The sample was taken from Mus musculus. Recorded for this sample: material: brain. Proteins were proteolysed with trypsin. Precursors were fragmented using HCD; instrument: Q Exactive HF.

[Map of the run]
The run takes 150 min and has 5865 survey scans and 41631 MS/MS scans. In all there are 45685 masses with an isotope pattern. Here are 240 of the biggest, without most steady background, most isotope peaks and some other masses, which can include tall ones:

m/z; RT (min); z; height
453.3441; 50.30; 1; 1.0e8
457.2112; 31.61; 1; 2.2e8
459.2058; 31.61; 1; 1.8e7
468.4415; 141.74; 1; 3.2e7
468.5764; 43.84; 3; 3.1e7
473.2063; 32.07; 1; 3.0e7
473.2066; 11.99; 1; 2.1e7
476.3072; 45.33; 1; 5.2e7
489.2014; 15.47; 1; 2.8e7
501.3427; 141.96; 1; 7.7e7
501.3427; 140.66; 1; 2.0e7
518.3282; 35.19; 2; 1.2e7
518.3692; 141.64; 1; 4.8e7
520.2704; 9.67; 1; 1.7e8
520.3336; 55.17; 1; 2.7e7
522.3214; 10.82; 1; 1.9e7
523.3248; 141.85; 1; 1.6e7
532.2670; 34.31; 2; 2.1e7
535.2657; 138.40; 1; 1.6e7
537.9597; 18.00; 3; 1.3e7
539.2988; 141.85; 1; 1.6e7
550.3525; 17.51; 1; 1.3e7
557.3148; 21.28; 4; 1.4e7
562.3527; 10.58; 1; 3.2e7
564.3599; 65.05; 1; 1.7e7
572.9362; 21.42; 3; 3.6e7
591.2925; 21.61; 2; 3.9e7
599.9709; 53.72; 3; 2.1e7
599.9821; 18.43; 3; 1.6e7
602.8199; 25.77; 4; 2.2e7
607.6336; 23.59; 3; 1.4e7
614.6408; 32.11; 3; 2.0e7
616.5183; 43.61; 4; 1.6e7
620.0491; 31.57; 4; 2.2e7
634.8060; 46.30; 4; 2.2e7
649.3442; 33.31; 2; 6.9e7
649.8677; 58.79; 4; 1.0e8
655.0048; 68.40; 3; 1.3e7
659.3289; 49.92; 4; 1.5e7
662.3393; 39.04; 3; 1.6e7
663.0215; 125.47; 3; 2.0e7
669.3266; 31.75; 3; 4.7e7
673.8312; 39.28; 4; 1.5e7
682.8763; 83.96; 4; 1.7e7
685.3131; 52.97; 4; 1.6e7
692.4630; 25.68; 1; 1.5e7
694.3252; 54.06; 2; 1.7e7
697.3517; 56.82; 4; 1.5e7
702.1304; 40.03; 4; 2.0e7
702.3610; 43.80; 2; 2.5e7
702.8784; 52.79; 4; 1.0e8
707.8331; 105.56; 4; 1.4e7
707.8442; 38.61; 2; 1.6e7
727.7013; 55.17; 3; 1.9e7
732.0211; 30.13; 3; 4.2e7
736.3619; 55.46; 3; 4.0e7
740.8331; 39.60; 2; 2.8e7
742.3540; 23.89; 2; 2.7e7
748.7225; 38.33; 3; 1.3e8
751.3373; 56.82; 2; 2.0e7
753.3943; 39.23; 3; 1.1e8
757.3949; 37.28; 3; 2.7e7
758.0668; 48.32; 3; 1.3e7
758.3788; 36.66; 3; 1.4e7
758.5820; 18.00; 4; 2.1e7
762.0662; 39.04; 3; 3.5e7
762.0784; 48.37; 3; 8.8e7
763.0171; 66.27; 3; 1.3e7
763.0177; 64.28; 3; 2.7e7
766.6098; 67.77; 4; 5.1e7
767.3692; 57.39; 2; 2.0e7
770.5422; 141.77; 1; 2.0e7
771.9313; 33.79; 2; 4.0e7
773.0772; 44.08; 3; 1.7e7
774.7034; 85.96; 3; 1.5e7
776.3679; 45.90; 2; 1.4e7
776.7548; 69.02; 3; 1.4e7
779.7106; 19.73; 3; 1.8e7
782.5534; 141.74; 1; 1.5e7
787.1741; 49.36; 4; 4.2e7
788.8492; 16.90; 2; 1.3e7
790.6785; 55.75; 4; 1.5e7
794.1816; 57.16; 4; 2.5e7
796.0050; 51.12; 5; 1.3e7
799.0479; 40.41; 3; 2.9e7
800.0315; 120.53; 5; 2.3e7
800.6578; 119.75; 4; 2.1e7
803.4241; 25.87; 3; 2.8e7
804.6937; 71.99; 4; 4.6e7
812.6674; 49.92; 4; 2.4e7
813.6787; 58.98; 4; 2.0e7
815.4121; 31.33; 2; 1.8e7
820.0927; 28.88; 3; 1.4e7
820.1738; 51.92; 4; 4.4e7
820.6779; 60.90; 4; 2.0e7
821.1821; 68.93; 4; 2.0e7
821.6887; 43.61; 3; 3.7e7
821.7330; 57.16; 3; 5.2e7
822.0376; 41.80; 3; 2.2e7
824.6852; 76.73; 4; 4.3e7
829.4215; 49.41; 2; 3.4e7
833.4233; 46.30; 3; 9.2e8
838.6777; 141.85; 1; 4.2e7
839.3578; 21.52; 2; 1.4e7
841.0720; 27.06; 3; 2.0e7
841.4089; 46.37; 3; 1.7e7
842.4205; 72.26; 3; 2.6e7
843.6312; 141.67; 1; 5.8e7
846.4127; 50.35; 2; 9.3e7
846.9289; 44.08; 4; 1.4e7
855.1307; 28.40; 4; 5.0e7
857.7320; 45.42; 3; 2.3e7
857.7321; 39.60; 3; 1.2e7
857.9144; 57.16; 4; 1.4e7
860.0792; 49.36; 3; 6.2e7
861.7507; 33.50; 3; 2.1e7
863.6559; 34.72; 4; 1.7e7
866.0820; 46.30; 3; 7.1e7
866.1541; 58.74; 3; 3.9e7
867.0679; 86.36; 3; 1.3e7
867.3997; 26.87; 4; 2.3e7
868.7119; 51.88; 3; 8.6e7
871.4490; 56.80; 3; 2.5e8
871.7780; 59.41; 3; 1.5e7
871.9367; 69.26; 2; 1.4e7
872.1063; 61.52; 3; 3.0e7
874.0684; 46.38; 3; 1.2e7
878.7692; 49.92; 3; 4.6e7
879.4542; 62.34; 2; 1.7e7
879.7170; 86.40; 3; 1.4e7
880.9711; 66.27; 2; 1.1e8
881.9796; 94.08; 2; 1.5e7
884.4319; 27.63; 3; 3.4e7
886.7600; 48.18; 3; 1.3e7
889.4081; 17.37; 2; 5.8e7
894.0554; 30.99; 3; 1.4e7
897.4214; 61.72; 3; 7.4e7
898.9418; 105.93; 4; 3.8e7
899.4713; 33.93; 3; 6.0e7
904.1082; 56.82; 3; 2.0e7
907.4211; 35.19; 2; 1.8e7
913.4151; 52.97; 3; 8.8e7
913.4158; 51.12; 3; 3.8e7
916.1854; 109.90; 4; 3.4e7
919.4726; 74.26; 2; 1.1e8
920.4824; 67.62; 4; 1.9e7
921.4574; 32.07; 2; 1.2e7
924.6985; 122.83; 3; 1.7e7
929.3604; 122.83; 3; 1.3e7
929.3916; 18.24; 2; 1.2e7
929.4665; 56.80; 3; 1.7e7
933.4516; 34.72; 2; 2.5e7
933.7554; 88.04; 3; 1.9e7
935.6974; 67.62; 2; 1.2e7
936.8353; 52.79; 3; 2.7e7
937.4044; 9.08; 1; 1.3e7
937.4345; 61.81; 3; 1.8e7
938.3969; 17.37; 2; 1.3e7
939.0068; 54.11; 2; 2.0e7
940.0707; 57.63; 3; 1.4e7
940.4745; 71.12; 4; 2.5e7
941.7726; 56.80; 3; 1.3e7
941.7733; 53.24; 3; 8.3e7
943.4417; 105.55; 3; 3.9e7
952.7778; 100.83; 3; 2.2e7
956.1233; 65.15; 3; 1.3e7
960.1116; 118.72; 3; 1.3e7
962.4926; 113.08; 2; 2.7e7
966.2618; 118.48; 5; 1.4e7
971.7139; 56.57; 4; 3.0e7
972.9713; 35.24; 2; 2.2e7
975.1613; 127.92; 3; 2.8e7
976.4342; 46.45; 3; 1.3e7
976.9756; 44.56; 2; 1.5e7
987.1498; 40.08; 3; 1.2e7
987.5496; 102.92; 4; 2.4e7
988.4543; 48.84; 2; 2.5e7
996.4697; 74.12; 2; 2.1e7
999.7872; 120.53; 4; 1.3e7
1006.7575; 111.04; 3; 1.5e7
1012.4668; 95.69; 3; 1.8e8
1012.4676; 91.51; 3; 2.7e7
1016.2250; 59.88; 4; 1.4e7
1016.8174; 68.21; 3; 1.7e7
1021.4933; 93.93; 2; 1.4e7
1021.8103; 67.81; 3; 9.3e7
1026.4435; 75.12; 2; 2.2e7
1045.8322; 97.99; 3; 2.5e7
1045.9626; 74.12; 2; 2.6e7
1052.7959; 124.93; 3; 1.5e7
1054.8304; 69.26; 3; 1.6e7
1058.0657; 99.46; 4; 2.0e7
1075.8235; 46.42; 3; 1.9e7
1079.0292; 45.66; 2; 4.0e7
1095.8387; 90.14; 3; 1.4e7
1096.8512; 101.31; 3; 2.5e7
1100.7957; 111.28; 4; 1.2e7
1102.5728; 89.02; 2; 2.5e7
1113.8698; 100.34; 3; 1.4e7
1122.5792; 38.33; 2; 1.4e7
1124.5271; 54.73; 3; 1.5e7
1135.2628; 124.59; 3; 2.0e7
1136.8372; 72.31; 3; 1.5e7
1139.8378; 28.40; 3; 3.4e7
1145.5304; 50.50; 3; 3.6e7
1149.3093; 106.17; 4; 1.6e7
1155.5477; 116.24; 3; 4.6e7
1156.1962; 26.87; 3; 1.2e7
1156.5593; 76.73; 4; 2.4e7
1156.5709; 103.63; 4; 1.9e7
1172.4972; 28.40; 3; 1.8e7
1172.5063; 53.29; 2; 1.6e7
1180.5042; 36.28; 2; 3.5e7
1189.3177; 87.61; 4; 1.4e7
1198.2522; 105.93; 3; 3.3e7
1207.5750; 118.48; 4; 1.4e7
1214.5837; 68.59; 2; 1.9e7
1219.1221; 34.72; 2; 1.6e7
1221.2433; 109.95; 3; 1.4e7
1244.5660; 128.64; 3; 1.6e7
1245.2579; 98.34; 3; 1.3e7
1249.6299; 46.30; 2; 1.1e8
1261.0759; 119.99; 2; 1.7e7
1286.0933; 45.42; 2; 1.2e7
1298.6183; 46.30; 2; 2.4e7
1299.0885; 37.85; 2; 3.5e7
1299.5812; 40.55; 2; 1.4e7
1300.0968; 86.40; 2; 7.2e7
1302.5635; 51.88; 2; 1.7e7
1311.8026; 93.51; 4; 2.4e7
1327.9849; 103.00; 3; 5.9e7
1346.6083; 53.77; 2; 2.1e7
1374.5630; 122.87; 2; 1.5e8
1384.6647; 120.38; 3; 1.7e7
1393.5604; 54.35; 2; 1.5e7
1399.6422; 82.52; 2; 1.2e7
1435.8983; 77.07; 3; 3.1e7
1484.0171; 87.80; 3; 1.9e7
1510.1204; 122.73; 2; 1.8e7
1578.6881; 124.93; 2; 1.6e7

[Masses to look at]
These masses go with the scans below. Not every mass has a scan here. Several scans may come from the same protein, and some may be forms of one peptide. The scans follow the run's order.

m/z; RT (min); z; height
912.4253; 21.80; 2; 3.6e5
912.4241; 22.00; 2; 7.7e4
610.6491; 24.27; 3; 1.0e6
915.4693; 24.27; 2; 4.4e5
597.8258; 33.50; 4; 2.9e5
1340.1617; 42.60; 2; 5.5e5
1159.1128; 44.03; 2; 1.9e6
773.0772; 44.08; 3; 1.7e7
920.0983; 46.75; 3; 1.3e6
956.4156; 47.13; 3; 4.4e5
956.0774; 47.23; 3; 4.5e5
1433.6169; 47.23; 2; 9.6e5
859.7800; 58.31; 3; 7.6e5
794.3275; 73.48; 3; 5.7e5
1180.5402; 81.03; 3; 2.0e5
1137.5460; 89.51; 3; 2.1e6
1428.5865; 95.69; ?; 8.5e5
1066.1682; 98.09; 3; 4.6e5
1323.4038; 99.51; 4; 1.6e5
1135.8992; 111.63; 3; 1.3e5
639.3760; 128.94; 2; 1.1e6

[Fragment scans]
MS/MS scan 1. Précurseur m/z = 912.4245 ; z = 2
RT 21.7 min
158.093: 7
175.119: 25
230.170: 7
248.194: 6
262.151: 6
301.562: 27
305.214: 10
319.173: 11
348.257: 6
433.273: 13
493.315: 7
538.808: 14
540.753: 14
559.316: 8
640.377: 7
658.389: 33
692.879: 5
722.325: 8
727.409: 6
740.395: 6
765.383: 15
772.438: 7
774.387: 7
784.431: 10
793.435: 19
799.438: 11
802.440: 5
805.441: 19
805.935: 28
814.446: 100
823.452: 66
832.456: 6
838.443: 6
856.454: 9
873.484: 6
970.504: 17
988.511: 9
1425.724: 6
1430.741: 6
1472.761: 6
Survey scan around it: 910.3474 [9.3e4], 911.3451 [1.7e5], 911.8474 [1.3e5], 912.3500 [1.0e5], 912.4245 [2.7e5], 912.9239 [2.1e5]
What it could be:
1) [+304.2071]-QGS[+79.9663]GRES[+79.9663]PSLVSR [70%]
2) [+304.2071]-QGS[+79.9663]GRESPS[+79.9663]LVSR [20%]
3) [+304.2071]-QGS[+79.9663]GRESPSLVS[+79.9663]R [5%]
Too few site-determining ions to place the modification firmly.
Protein: Ataxin-2-like protein (Atxn2l, Q7TQH0)
Ions assigned under the best match: {"658.389": "y(6)", "175.119": "y(1)", "433.273": "b(1)", "305.214": "intact tag", "856.454": "y(8)-H3PO4", "559.316": "b(3)-H3PO4", "640.377": "y(6)-H2O", "158.093": "y(1)-NH3", "772.438": "b(5)-H3PO4", "262.151": "y(2)", "727.409": "y(7)-H3PO4"}

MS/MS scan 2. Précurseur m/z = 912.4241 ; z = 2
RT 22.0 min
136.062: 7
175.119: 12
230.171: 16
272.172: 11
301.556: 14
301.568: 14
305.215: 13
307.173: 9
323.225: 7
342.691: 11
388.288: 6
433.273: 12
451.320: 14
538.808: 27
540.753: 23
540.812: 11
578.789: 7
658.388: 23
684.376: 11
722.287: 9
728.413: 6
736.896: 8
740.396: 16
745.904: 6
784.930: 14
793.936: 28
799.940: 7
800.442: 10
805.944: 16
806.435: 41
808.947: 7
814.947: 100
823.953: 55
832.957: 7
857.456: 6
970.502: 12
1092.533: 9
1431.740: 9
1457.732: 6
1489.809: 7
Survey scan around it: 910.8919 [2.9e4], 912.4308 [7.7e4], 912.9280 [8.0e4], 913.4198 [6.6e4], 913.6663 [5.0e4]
What it could be:
1) [+304.2071]-QGS[+79.9663]GRES[+79.9663]PSLVSR [80%]
2) something unlisted [20%]
Protein: Ataxin-2-like protein (Atxn2l, Q7TQH0), if the peptide is right
Ions assigned: {"658.388": "y(6)", "305.215": "intact tag", "175.119": "y(1)", "433.273": "b(1)", "1092.533": "y(9)-H2O"}

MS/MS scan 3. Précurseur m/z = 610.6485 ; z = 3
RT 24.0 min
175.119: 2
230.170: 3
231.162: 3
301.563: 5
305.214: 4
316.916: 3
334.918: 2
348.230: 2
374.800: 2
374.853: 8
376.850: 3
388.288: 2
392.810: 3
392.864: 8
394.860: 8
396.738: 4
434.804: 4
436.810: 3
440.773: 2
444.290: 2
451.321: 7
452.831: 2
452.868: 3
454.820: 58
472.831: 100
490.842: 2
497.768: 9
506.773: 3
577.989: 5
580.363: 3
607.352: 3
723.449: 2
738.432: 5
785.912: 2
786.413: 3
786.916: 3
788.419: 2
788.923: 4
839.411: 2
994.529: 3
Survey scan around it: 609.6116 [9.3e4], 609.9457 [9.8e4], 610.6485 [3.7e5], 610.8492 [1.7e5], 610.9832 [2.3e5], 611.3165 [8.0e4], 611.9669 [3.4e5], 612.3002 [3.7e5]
What it could be:
1) [+304.2071]-RYVS[+79.9663]SDGTEK[+304.2071] [95%]
Protein: Ankyrin-2 (Ank2, Q8C8R3)
Ions assigned: {"497.768": "b(6)-H3PO4²⁺", "451.321": "y(1)", "738.432": "y(4)", "577.989": "prec-H3PO4³⁺", "396.738": "b(4)-H3PO4²⁺", "305.214": "intact tag", "231.162": "b(1)²⁺", "580.363": "y(2)", "994.529": "b(6)-H3PO4", "607.352": "b(2)-NH3", "723.449": "b(3)"}

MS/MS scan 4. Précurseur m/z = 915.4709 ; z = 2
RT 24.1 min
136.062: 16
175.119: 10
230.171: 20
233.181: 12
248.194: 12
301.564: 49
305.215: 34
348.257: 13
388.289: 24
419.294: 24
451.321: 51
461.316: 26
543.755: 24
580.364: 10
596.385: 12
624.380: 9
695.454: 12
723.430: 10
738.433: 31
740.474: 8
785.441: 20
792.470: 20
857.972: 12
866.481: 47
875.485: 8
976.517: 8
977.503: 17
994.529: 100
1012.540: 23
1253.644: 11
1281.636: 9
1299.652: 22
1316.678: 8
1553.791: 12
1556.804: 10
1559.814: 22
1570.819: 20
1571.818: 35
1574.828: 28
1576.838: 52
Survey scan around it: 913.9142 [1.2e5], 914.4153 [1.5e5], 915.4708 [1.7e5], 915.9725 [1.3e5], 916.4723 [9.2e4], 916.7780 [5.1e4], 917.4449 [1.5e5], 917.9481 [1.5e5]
Same neutral mass as scan 3, at another charge and at about the same time. Recurring here: scan 3's y(1), y(2) and y(4).
What it could be:
1) [+304.2071]-RYVS[+79.9663]SDGTEK[+304.2071] [70%]
2) [+304.2071]-RYVSS[+79.9663]DGTEK[+304.2071] [30%]
Too few site-determining ions to place the modification firmly.
Protein: Ankyrin-2 (Ank2, Q8C8R3)
Ions assigned under the best match: {"994.529": "b(6)-H3PO4", "451.321": "y(1)", "866.481": "prec-H3PO4²⁺", "305.215": "intact tag", "738.433": "y(4)", "461.316": "b(1)", "792.470": "b(4)-H3PO4", "695.454": "a(3)", "596.385": "a(2)", "580.364": "y(2)", "1281.636": "b(9)-H3PO4", "624.380": "b(2)"}

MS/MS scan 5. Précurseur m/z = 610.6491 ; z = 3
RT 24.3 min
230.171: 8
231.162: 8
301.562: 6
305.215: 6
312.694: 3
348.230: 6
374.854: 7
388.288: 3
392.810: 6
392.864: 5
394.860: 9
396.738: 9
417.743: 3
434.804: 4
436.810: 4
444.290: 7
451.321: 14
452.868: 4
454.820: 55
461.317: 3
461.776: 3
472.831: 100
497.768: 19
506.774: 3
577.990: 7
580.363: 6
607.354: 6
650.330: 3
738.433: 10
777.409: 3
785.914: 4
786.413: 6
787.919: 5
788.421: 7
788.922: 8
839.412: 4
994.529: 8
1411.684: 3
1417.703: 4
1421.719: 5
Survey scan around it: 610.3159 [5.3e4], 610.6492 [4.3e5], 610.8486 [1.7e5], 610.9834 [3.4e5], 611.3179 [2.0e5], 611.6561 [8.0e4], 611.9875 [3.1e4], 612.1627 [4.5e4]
Same precursor as scan 3 and at about the same time. Recurring here: scan 3's b(1)²⁺, y(1), y(2) and y(4).
What it could be:
1) [+304.2071]-RYVS[+79.9663]SDGTEK[+304.2071] [95%]
Protein: Ankyrin-2 (Ank2, Q8C8R3)
Ions assigned: {"497.768": "b(6)-H3PO4²⁺", "451.321": "y(1)", "738.433": "y(4)", "396.738": "b(4)-H3PO4²⁺", "994.529": "b(6)-H3PO4", "231.162": "b(1)²⁺", "577.990": "prec-H3PO4³⁺", "580.363": "y(2)", "607.354": "b(2)-NH3", "305.215": "intact tag", "312.694": "b(2)²⁺", "461.317": "b(1)"}

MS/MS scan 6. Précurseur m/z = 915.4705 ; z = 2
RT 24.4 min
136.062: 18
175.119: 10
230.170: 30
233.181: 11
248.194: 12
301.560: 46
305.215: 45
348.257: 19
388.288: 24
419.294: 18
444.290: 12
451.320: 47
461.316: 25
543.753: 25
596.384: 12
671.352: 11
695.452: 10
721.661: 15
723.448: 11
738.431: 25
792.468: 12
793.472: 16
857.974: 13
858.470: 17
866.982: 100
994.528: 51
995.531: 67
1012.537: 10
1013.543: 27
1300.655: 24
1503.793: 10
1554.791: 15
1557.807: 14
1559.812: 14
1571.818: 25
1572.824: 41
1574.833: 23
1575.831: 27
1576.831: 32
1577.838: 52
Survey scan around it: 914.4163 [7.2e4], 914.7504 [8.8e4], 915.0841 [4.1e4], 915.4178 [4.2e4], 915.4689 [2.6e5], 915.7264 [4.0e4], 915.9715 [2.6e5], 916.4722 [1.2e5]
Same neutral mass as scan 5, at another charge and at about the same time. The peaks in common include scan 5's b(1), y(1) and y(4).
What it could be:
1) [+304.2071]-RYVS[+79.9663]SDGTEK[+304.2071] [55%]
2) [+304.2071]-RYVSS[+79.9663]DGTEK[+304.2071] [40%]
Too few site-determining ions to place the modification firmly.
Protein: Ankyrin-2 (Ank2, Q8C8R3)
Ions assigned under the best match: {"994.528": "b(6)-H3PO4", "451.320": "y(1)", "305.215": "intact tag", "738.431": "y(4)", "461.316": "b(1)", "792.468": "b(4)-H3PO4", "596.384": "a(2)", "723.448": "b(3)", "695.452": "a(3)"}

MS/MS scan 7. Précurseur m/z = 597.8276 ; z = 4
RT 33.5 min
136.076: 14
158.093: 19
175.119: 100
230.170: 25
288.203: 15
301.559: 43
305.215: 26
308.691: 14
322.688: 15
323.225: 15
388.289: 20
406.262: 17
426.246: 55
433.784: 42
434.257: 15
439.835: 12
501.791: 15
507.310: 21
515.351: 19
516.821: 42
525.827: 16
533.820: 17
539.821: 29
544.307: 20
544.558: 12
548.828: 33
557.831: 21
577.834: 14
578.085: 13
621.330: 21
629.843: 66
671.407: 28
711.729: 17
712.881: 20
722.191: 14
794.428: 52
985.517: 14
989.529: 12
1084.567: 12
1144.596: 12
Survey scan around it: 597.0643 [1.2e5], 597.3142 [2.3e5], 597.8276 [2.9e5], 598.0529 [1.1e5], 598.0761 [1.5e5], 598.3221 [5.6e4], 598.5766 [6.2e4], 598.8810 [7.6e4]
What it could be:
1) [+304.2071]-EK[+304.2071]PS[+79.9663]PPGGRPGLSQHR [90%]
Protein: Adhesion G protein-coupled receptor B2 (Adgrb2, Q8CGM1)
Ions assigned: {"175.119": "y(1)", "629.843": "y(12)²⁺", "794.428": "y(7)", "433.784": "b(2)²⁺", "516.821": "b(4)-H3PO4²⁺", "305.215": "intact tag", "621.330": "y(12)-NH3²⁺", "712.881": "y(14)-H3PO4²⁺", "158.093": "y(1)-NH3", "406.262": "a(1)", "434.257": "b(1)", "1144.596": "y(11)-NH3"}

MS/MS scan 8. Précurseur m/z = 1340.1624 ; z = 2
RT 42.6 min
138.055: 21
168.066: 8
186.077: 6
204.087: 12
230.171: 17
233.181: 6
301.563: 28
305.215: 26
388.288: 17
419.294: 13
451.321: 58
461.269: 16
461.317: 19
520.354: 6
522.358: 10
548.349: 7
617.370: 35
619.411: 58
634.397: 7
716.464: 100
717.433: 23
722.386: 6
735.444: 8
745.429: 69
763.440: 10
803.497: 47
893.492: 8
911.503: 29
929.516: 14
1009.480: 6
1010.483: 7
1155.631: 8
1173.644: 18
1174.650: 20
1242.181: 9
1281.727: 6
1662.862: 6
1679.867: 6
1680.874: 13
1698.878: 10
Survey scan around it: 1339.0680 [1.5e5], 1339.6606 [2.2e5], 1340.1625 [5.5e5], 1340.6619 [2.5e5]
What it could be:
1) [+304.2071]-RSSQPS[+79.9663]PTT[+79.9663]VPASDSPPAK[+304.2071] via the M+1 peak [55%]
2) [+304.2071]-RSSQPS[+79.9663]PT[+79.9663]TVPASDSPPAK[+304.2071] via the M+1 peak [30%]
3) something unlisted [15%]
Too few site-determining ions to place the modification firmly.
Protein: MAP7 domain-containing protein 1 (Map7d1, A2AJI0)
Ions assigned under the best match: {"716.464": "y(4)", "745.429": "b(4)-H2O", "451.321": "y(1)", "619.411": "y(3)", "803.497": "y(5)", "617.370": "b(3)-H2O", "305.215": "intact tag", "1174.650": "y(9) iso1", "461.317": "b(1)", "1173.644": "y(9)", "929.516": "b(6)-H3PO4", "522.358": "y(2)", "763.440": "b(4)", "735.444": "a(4)", "1155.631": "y(9)-H2O", "548.349": "b(2)", "1010.483": "b(6)-H2O iso1", "520.354": "a(2)", "1009.480": "b(6)-H2O"}

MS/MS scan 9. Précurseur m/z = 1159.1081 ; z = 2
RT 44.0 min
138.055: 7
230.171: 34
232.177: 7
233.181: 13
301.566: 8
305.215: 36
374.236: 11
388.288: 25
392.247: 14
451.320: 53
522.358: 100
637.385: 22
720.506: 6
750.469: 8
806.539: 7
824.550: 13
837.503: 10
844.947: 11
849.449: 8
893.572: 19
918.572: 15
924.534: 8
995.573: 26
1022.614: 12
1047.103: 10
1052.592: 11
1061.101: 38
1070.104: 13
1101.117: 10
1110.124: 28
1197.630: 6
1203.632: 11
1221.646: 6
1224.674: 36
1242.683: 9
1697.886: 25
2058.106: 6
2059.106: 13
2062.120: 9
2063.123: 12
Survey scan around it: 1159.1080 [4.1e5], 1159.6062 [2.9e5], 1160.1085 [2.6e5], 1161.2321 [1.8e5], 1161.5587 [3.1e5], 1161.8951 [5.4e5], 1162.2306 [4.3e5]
What it could be:
1) [+304.2071]-SK[+304.2071]S[+79.9663]ESDASSLDAK[+304.2071] [95%]
Protein: Ankyrin-2 (Ank2, Q8C8R3)
Ions assigned: {"522.358": "y(2)", "451.320": "y(1)", "305.215": "intact tag", "1224.674": "b(6)-H3PO4", "1110.124": "prec-H3PO4²⁺", "995.573": "y(7)", "1697.886": "b(11)-H3PO4", "637.385": "y(3)", "893.572": "b(3)-H3PO4", "392.247": "b(1)", "824.550": "b(2)", "1022.614": "b(4)-H3PO4", "837.503": "y(5)", "750.469": "y(4)", "849.449": "b(11)-H3PO4²⁺", "924.534": "y(6)", "806.539": "b(2)-H2O", "1197.630": "y(9)"}

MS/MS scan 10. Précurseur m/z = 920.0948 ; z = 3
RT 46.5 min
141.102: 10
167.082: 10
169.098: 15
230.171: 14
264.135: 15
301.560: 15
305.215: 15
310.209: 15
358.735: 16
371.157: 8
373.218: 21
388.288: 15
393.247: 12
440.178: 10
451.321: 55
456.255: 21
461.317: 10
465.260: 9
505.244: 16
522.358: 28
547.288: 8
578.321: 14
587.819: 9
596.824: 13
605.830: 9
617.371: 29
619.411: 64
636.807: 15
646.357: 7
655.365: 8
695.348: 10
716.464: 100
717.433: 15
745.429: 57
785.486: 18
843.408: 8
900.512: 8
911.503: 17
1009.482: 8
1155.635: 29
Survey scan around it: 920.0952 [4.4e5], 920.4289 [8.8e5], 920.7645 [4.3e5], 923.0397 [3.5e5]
What it could be:
1) [+304.2071]-RSS[+79.9663]QPS[+79.9663]PTTVPASDS[+79.9663]PPAK[+304.2071] [50%]
2) [+304.2071]-RS[+79.9663]SQPS[+79.9663]PTTVPASDS[+79.9663]PPAK[+304.2071] [40%]
Too few site-determining ions to place the modification firmly.
Protein: MAP7 domain-containing protein 1 (Map7d1, A2AJI0)
Ions assigned under the best match: {"716.464": "y(4)", "619.411": "y(3)", "745.429": "b(4)-H3PO4", "451.321": "y(1)", "617.371": "b(3)-H3PO4", "1155.635": "y(9)-H3PO4", "522.358": "y(2)", "373.218": "b(4)-H3PO4²⁺", "785.486": "y(5)-H3PO4", "505.244": "b(6)-H3PO4²⁺", "358.735": "y(4)²⁺", "305.215": "intact tag", "310.209": "y(3)²⁺", "169.098": "internal PA", "578.321": "y(9)-H3PO4²⁺", "393.247": "y(5)-H3PO4²⁺", "461.317": "b(1)", "141.102": "internal PA-CO", "1009.482": "b(6)-H3PO4", "371.157": "internal PASD", "843.408": "b(4)", "900.512": "y(6)-H3PO4"}

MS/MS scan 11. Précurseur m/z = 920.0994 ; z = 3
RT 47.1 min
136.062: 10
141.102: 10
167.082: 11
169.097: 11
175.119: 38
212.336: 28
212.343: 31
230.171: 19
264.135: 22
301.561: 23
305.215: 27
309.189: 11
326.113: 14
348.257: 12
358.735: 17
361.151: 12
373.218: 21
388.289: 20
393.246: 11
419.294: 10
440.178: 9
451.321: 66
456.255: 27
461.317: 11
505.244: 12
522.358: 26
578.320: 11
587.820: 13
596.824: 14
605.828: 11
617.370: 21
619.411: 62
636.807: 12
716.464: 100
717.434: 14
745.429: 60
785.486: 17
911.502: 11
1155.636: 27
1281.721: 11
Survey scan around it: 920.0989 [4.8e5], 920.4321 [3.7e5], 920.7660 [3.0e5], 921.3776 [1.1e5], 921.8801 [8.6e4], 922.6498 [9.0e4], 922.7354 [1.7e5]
What it could be:
1) [+304.2071]-RSS[+79.9663]QPS[+79.9663]PTTVPASDS[+79.9663]PPAK[+304.2071] [60%]
2) [+304.2071]-RS[+79.9663]SQPS[+79.9663]PTTVPASDS[+79.9663]PPAK[+304.2071] [30%]
Too few site-determining ions to place the modification firmly.
Protein: MAP7 domain-containing protein 1 (Map7d1, A2AJI0)
Ions assigned under the best match: {"716.464": "y(4)", "451.321": "y(1)", "619.411": "y(3)", "745.429": "b(4)-H3PO4", "1155.636": "y(9)-H3PO4", "305.215": "intact tag", "522.358": "y(2)", "617.370": "b(3)-H3PO4", "373.218": "b(4)-H3PO4²⁺", "358.735": "y(4)²⁺", "785.486": "y(5)-H3PO4", "505.244": "b(6)-H3PO4²⁺", "169.097": "internal PA", "461.317": "b(1)", "309.189": "b(3)-H3PO4²⁺", "578.320": "y(9)-H3PO4²⁺", "393.246": "y(5)-H3PO4²⁺", "141.102": "internal PA-CO"}

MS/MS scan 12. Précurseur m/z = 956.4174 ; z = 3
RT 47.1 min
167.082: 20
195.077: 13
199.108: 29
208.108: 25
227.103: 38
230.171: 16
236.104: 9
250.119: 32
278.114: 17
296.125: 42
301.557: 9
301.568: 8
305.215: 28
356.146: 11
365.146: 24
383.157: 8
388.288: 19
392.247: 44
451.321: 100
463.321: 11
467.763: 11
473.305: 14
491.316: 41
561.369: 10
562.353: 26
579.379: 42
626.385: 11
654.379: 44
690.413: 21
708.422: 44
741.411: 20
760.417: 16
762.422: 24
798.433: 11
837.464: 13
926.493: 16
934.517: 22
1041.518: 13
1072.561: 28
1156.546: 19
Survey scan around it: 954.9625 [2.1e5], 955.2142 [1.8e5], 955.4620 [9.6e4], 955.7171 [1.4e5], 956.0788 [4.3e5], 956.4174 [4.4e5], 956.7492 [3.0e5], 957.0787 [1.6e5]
What it could be:
1) [+304.2071]-SVYSGQDDES[+79.9663]PESS[+79.9663]PEEQK[+304.2071] via the M+1 peak [55%]
2) [+304.2071]-SVYSGQDDESPES[+79.9663]S[+79.9663]PEEQK[+304.2071] via the M+1 peak [20%]
3) [+304.2071]-SVYSGQDDES[+79.9663]PES[+79.9663]SPEEQK[+304.2071] via the M+1 peak [20%]
Too few site-determining ions to place the modification firmly.
Protein: Ankyrin-2 (Ank2, Q8C8R3)
Ions assigned under the best match: {"451.321": "y(1)", "708.422": "y(3)", "392.247": "b(1)", "654.379": "b(3)", "579.379": "y(2)", "491.316": "b(2)", "227.103": "internal PE", "199.108": "internal PE-CO", "305.215": "intact tag", "562.353": "y(2)-NH3", "934.517": "y(5)", "690.413": "y(3)-H2O", "741.411": "b(4)", "1156.546": "b(8)", "926.493": "b(6)", "473.305": "b(2)-H2O", "837.464": "y(4)", "1041.518": "b(7)", "626.385": "a(3)", "798.433": "b(5)", "467.763": "y(5)²⁺", "463.321": "a(2)", "356.146": "internal PEE", "561.369": "y(2)-H2O"}

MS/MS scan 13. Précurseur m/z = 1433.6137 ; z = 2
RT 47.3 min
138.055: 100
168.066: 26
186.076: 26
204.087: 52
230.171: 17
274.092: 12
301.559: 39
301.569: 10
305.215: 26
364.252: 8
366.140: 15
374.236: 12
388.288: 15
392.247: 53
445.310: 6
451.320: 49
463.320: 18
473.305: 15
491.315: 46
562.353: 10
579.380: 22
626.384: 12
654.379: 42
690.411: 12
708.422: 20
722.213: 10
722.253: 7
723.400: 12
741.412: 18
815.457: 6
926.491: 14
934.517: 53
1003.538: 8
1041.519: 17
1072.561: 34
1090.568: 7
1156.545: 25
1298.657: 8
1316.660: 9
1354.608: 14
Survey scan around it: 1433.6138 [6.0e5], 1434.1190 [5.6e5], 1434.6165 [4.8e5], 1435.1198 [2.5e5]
What it could be:
1) [+304.2071]-SVYSGQDDES[+79.9663]PESS[+79.9663]PEEQK[+304.2071] [95%]
Protein: Ankyrin-2 (Ank2, Q8C8R3)
Ions assigned: {"392.247": "b(1)", "934.517": "y(5)", "451.320": "y(1)", "491.315": "b(2)", "654.379": "b(3)", "305.215": "intact tag", "1156.545": "b(8)", "579.380": "y(2)", "708.422": "y(3)", "741.412": "b(4)", "463.320": "a(2)", "1041.519": "b(7)", "473.305": "b(2)-H2O", "1354.608": "b(10)-H3PO4", "926.491": "b(6)", "690.411": "y(3)-H2O", "626.384": "a(3)", "723.400": "b(4)-H2O", "562.353": "y(2)-NH3", "1316.660": "y(9)-H3PO4", "1003.538": "y(6)-H3PO4", "364.252": "a(1)", "1090.568": "y(7)-H3PO4"}

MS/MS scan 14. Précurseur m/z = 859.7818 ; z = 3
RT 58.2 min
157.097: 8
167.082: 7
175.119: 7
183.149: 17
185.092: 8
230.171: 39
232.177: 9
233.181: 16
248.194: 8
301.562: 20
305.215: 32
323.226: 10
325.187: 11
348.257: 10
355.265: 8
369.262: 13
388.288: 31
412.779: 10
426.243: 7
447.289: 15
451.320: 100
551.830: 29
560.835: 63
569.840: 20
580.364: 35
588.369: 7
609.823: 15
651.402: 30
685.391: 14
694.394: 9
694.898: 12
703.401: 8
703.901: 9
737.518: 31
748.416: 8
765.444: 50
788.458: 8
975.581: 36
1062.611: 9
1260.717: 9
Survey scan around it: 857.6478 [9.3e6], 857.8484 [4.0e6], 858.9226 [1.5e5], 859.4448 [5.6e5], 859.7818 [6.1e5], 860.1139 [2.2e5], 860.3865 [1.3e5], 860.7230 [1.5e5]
What it could be:
1) [+304.2071]-K[+304.2071]SS[+79.9663]TGS[+79.9663]PTSPINAEK[+304.2071] via the M+1 peak [85%]
2) [+304.2071]-K[+304.2071]SS[+79.9663]T[+79.9663]GSPTSPINAEK[+304.2071] via the M+1 peak [5%]
Too few site-determining ions to place the modification firmly.
Protein: Myosin light chain kinase, smooth muscle (Mylk, Q6PDN3)
Ions assigned under the best match: {"451.320": "y(1)", "765.444": "y(4)", "975.581": "y(6)", "580.364": "y(2)", "305.215": "intact tag", "737.518": "b(1)", "651.402": "y(3)", "447.289": "b(3)-H3PO4²⁺", "609.823": "b(6)-H3PO4²⁺", "369.262": "b(1)²⁺", "325.187": "internal PIN", "412.779": "b(2)²⁺", "1260.717": "y(9)", "1062.611": "y(7)", "185.092": "internal SP", "157.097": "internal SP-CO", "748.416": "y(4)-NH3", "167.082": "internal SP-H2O"}

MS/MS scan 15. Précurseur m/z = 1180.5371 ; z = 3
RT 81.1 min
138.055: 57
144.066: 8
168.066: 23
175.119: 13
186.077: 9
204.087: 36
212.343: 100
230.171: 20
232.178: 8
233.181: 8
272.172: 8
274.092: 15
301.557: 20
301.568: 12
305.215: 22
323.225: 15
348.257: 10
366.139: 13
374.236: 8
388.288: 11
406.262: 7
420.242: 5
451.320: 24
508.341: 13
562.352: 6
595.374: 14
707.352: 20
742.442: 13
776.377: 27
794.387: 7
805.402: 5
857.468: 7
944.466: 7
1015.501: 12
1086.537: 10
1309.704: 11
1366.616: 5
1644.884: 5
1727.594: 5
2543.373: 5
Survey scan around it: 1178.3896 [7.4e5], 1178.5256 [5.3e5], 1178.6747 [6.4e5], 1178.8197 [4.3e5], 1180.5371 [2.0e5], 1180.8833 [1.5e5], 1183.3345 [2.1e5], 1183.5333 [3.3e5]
What it could be:
1) [+304.2071]-TEGDS[+79.9663]PAAALS[+79.9663]PQM[+15.9949]HQEPVQQDFSGK[+304.2071] [99%]
Protein: Ankyrin-2 (Ank2, Q8C8R3)
Ions assigned: {"776.377": "b(5)-H3PO4", "451.320": "y(1)", "305.215": "intact tag", "707.352": "b(4)", "595.374": "y(3)", "508.341": "y(2)", "742.442": "y(4)", "1015.501": "b(8)-H3PO4", "1309.704": "y(9)", "1086.537": "b(9)-H3PO4", "406.262": "b(1)", "857.468": "y(5)", "944.466": "b(7)-H3PO4", "1366.616": "b(11)-H3PO4"}

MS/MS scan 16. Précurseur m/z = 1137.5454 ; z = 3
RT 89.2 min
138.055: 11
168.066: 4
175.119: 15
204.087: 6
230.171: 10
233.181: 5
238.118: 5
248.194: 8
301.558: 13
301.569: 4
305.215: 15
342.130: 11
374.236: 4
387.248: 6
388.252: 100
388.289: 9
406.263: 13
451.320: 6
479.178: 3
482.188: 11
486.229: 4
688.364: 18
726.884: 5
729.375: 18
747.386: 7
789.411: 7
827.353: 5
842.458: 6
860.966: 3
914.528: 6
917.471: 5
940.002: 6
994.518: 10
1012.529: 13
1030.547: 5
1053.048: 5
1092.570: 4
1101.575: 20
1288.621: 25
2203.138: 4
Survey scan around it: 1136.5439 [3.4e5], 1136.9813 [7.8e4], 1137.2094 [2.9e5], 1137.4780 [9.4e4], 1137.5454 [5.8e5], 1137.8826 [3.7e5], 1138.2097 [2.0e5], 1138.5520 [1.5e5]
What it could be:
1) [+304.2071]-T[+79.9663]PEDIS[+79.9663]TPPEGTK[+304.2071]PC[+57.0215]LQ[+0.9840]TPVTSER via the M+1 peak [90%]
Protein: Ankyrin-2 (Ank2, Q8C8R3)
Ions assigned: {"1288.621": "y(11)", "1101.575": "y(17)²⁺", "688.364": "y(6)", "729.375": "b(4)-H3PO4", "175.119": "y(1)", "305.215": "intact tag", "342.130": "internal PED", "789.411": "y(7)", "940.002": "y(14)²⁺", "842.458": "b(5)-H3PO4", "914.528": "internal PPEGTK[+304.2071]", "827.353": "b(4)", "1053.048": "y(16)²⁺", "486.229": "b(1)", "1092.570": "y(17)-H2O²⁺", "860.966": "y(12)²⁺"}

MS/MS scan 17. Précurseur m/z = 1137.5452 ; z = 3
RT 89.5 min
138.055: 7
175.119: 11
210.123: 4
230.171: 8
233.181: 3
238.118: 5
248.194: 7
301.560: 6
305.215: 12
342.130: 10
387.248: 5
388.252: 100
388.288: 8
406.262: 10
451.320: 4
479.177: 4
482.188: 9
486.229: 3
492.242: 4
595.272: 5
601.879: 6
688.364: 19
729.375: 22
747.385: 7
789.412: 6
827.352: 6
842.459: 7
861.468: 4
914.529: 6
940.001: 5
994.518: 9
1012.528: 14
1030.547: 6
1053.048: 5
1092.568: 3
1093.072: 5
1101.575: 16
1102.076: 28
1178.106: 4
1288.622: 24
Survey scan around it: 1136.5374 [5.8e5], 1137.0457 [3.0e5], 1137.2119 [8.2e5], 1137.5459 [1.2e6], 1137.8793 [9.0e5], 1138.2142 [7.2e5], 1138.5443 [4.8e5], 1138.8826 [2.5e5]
What it could be:
1) [+304.2071]-TPEDIS[+79.9663]T[+79.9663]PPEGTK[+304.2071]PC[+57.0215]LQ[+0.9840]TPVTSER via the M+1 peak [85%]
2) something unlisted [15%]
Protein: Ankyrin-2 (Ank2, Q8C8R3)
Ions assigned: {"1102.076": "y(17)²⁺ iso1", "1288.622": "y(11)", "729.375": "b(4)-H2O", "688.364": "y(6)", "1101.575": "y(17)²⁺", "305.215": "intact tag", "175.119": "y(1)", "406.262": "b(1)", "342.130": "internal PED", "842.459": "b(5)-H2O", "747.385": "b(4)", "789.412": "y(7)", "914.529": "internal PPEGTK[+304.2071]", "1053.048": "y(16)²⁺", "940.001": "y(14)²⁺", "1093.072": "y(17)-H2O²⁺ iso1", "492.242": "y(4)", "1092.568": "y(17)-H2O²⁺"}

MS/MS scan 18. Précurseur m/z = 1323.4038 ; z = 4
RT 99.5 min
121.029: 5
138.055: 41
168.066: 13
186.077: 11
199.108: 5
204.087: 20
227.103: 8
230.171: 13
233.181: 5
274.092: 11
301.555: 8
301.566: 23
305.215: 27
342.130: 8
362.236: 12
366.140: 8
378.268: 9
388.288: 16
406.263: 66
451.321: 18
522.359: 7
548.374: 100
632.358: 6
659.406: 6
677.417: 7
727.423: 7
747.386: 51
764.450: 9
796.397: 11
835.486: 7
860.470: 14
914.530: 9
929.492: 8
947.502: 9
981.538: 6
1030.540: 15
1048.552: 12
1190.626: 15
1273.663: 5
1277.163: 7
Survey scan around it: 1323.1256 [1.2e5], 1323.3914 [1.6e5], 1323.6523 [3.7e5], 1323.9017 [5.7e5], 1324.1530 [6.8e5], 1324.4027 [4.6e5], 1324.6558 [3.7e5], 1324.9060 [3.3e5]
What it could be:
1) [+304.2071]-TPEDISTPPEGTK[+304.2071]PC[+57.0215]LQT[+79.9663]PVTSERGS[+79.9663]PIVQEPEEASEPK[+304.2071] [40%]
2) [+304.2071]-TPEDISTPPEGTK[+304.2071]PC[+57.0215]LQTPVTS[+79.9663]ERGS[+79.9663]PIVQEPEEASEPK[+304.2071] [15%]
3) [+304.2071]-TPEDISTPPEGTK[+304.2071]PC[+57.0215]LQT[+79.9663]PVTS[+79.9663]ERGSPIVQEPEEASEPK[+304.2071] [10%]
4) [+304.2071]-TPEDISTPPEGTK[+304.2071]PC[+57.0215]LQTPVT[+79.9663]SERGS[+79.9663]PIVQEPEEASEPK[+304.2071] [10%]
5) something unlisted [25%]
Too few site-determining ions to place the modification firmly.
Protein: Ankyrin-2 (Ank2, Q8C8R3), if the peptide is right
Ions assigned under the best match: {"548.374": "y(2)", "406.263": "b(1)", "747.386": "b(4)", "305.215": "intact tag", "451.321": "y(1)", "1190.626": "y(8)", "1030.540": "b(7)-H2O", "860.470": "b(5)", "1048.552": "b(7)", "378.268": "a(1)", "914.530": "internal PPEGTK[+304.2071]", "947.502": "b(6)", "764.450": "y(4)", "227.103": "internal PE", "929.492": "b(6)-H2O", "342.130": "internal PED", "835.486": "y(5)", "677.417": "y(3)", "659.406": "y(3)-H2O", "632.358": "b(3)", "981.538": "b(13)²⁺", "199.108": "internal TP"}

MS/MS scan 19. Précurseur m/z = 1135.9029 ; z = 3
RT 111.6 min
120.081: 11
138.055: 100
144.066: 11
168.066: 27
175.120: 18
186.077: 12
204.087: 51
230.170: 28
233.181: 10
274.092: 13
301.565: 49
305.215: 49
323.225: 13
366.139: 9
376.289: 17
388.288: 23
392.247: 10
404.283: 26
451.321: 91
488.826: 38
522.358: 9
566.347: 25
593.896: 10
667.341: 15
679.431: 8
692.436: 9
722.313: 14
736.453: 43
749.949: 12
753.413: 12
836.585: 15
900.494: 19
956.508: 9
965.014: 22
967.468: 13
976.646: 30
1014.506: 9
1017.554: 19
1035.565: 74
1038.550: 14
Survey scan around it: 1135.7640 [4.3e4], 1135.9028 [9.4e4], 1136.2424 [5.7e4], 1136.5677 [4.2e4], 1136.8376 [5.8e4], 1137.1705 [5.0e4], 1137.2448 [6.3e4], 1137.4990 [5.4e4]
What it could be:
1) [+304.2071]-VK[+304.2071]AS[+79.9663]PIT[+79.9663]NDGEDEFVPSDGLDK[+304.2071] [85%]
2) something unlisted [15%]
Protein: DNA topoisomerase 2-beta (Top2b, Q64511)
Ions assigned: {"451.321": "y(1)", "1035.565": "y(7)", "305.215": "intact tag", "736.453": "y(4)", "488.826": "b(4)-H3PO4²⁺", "976.646": "b(4)-H3PO4", "404.283": "b(1)", "566.347": "y(2)", "1017.554": "y(7)-H2O", "376.289": "a(1)", "836.585": "b(2)", "120.081": "immonium F", "593.896": "b(6)-H3PO4²⁺", "679.431": "y(3)"}

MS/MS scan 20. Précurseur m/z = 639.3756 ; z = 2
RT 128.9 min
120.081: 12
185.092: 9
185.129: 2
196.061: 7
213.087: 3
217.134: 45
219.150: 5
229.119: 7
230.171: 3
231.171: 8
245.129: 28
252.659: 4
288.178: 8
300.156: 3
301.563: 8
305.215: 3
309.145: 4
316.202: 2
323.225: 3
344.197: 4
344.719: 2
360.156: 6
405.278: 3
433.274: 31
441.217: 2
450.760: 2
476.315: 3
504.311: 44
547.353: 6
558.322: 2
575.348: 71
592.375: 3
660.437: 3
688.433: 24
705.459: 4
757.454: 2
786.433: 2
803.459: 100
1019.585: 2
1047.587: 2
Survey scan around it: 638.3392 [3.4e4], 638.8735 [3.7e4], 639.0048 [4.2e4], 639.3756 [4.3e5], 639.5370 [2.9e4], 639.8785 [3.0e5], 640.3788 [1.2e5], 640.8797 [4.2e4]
What it could be:
1) [+304.2071]-QAALDPFVL [99%]
Protein: Receptor-type tyrosine-protein phosphatase zeta (Ptprz1, B9EKR1)
Ions assigned: {"803.459": "b(5)", "575.348": "b(3)", "217.134": "internal PF-CO", "504.311": "b(2)", "433.274": "b(1)", "245.129": "internal PF", "688.433": "b(4)", "120.081": "immonium F", "185.092": "internal DP-CO", "231.171": "y(2)", "229.119": "internal LD", "547.353": "a(3)", "360.156": "internal DPF", "344.197": "internal PFV", "405.278": "a(1)", "660.437": "a(4)", "476.315": "a(2)", "300.156": "internal ALD", "213.087": "internal DP", "305.215": "intact tag", "1047.587": "b(7)", "1019.585": "a(7)", "185.129": "internal AL", "786.433": "b(5)-NH3", "558.322": "b(3)-NH3"}

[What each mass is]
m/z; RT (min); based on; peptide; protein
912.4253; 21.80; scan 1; [+304.2071]-QGS[+79.9663]GRES[+79.9663]PSLVSR (site uncertain); Atxn2l
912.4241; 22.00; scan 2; [+304.2071]-QGS[+79.9663]GRES[+79.9663]PSLVSR (uncertain); Atxn2l, if the peptide is right
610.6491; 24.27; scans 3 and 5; [+304.2071]-RYVS[+79.9663]SDGTEK[+304.2071]; Ank2
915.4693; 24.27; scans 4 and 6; [+304.2071]-RYVS[+79.9663]SDGTEK[+304.2071] (site uncertain); Ank2
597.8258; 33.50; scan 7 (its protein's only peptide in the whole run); [+304.2071]-EK[+304.2071]PS[+79.9663]PPGGRPGLSQHR; Adgrb2 (rests on one peptide)
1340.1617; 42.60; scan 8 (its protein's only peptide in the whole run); [+304.2071]-RSSQPS[+79.9663]PTT[+79.9663]VPASDSPPAK[+304.2071] via the M+1 peak (site uncertain); Map7d1 (rests on one peptide)
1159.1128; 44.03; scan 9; [+304.2071]-SK[+304.2071]S[+79.9663]ESDASSLDAK[+304.2071]; Ank2
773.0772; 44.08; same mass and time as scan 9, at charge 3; [+304.2071]-SK[+304.2071]S[+79.9663]ESDASSLDAK[+304.2071]; Ank2
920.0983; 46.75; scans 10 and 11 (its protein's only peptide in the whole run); [+304.2071]-RSS[+79.9663]QPS[+79.9663]PTTVPASDS[+79.9663]PPAK[+304.2071] (site uncertain); Map7d1 (rests on one peptide)
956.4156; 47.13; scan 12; [+304.2071]-SVYSGQDDES[+79.9663]PESS[+79.9663]PEEQK[+304.2071] via the M+1 peak (site uncertain); Ank2
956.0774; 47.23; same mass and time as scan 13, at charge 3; [+304.2071]-SVYSGQDDES[+79.9663]PESS[+79.9663]PEEQK[+304.2071]; Ank2
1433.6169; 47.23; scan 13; [+304.2071]-SVYSGQDDES[+79.9663]PESS[+79.9663]PEEQK[+304.2071]; Ank2
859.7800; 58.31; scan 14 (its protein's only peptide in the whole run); [+304.2071]-K[+304.2071]SS[+79.9663]TGS[+79.9663]PTSPINAEK[+304.2071] via the M+1 peak (site uncertain); Mylk (rests on one peptide)
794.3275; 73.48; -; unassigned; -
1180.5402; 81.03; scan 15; [+304.2071]-TEGDS[+79.9663]PAAALS[+79.9663]PQM[+15.9949]HQEPVQQDFSGK[+304.2071]; Ank2
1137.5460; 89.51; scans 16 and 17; [+304.2071]-T[+79.9663]PEDIS[+79.9663]TPPEGTK[+304.2071]PC[+57.0215]LQ[+0.9840]TPVTSER via the M+1 peak; Ank2
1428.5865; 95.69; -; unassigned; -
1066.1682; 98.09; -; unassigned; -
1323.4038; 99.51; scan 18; [+304.2071]-TPEDISTPPEGTK[+304.2071]PC[+57.0215]LQT[+79.9663]PVTSERGS[+79.9663]PIVQEPEEASEPK[+304.2071] (only a guess); Ank2, if the peptide is right
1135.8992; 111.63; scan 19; [+304.2071]-VK[+304.2071]AS[+79.9663]PIT[+79.9663]NDGEDEFVPSDGLDK[+304.2071]; Top2b
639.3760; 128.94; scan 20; [+304.2071]-QAALDPFVL; Ptprz1

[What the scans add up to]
- Scans 3, 4, 5, 6, 9, 12, 13, 15, 16 and 17: 5 peptides of Ankyrin-2 (Ank2, Q8C8R3). These scans cover residues 3217-3235, 3341-3353, 3682-3707, 3739-3762 and 3847-3856 of its 3898 residues. Scan 18 may belong here too.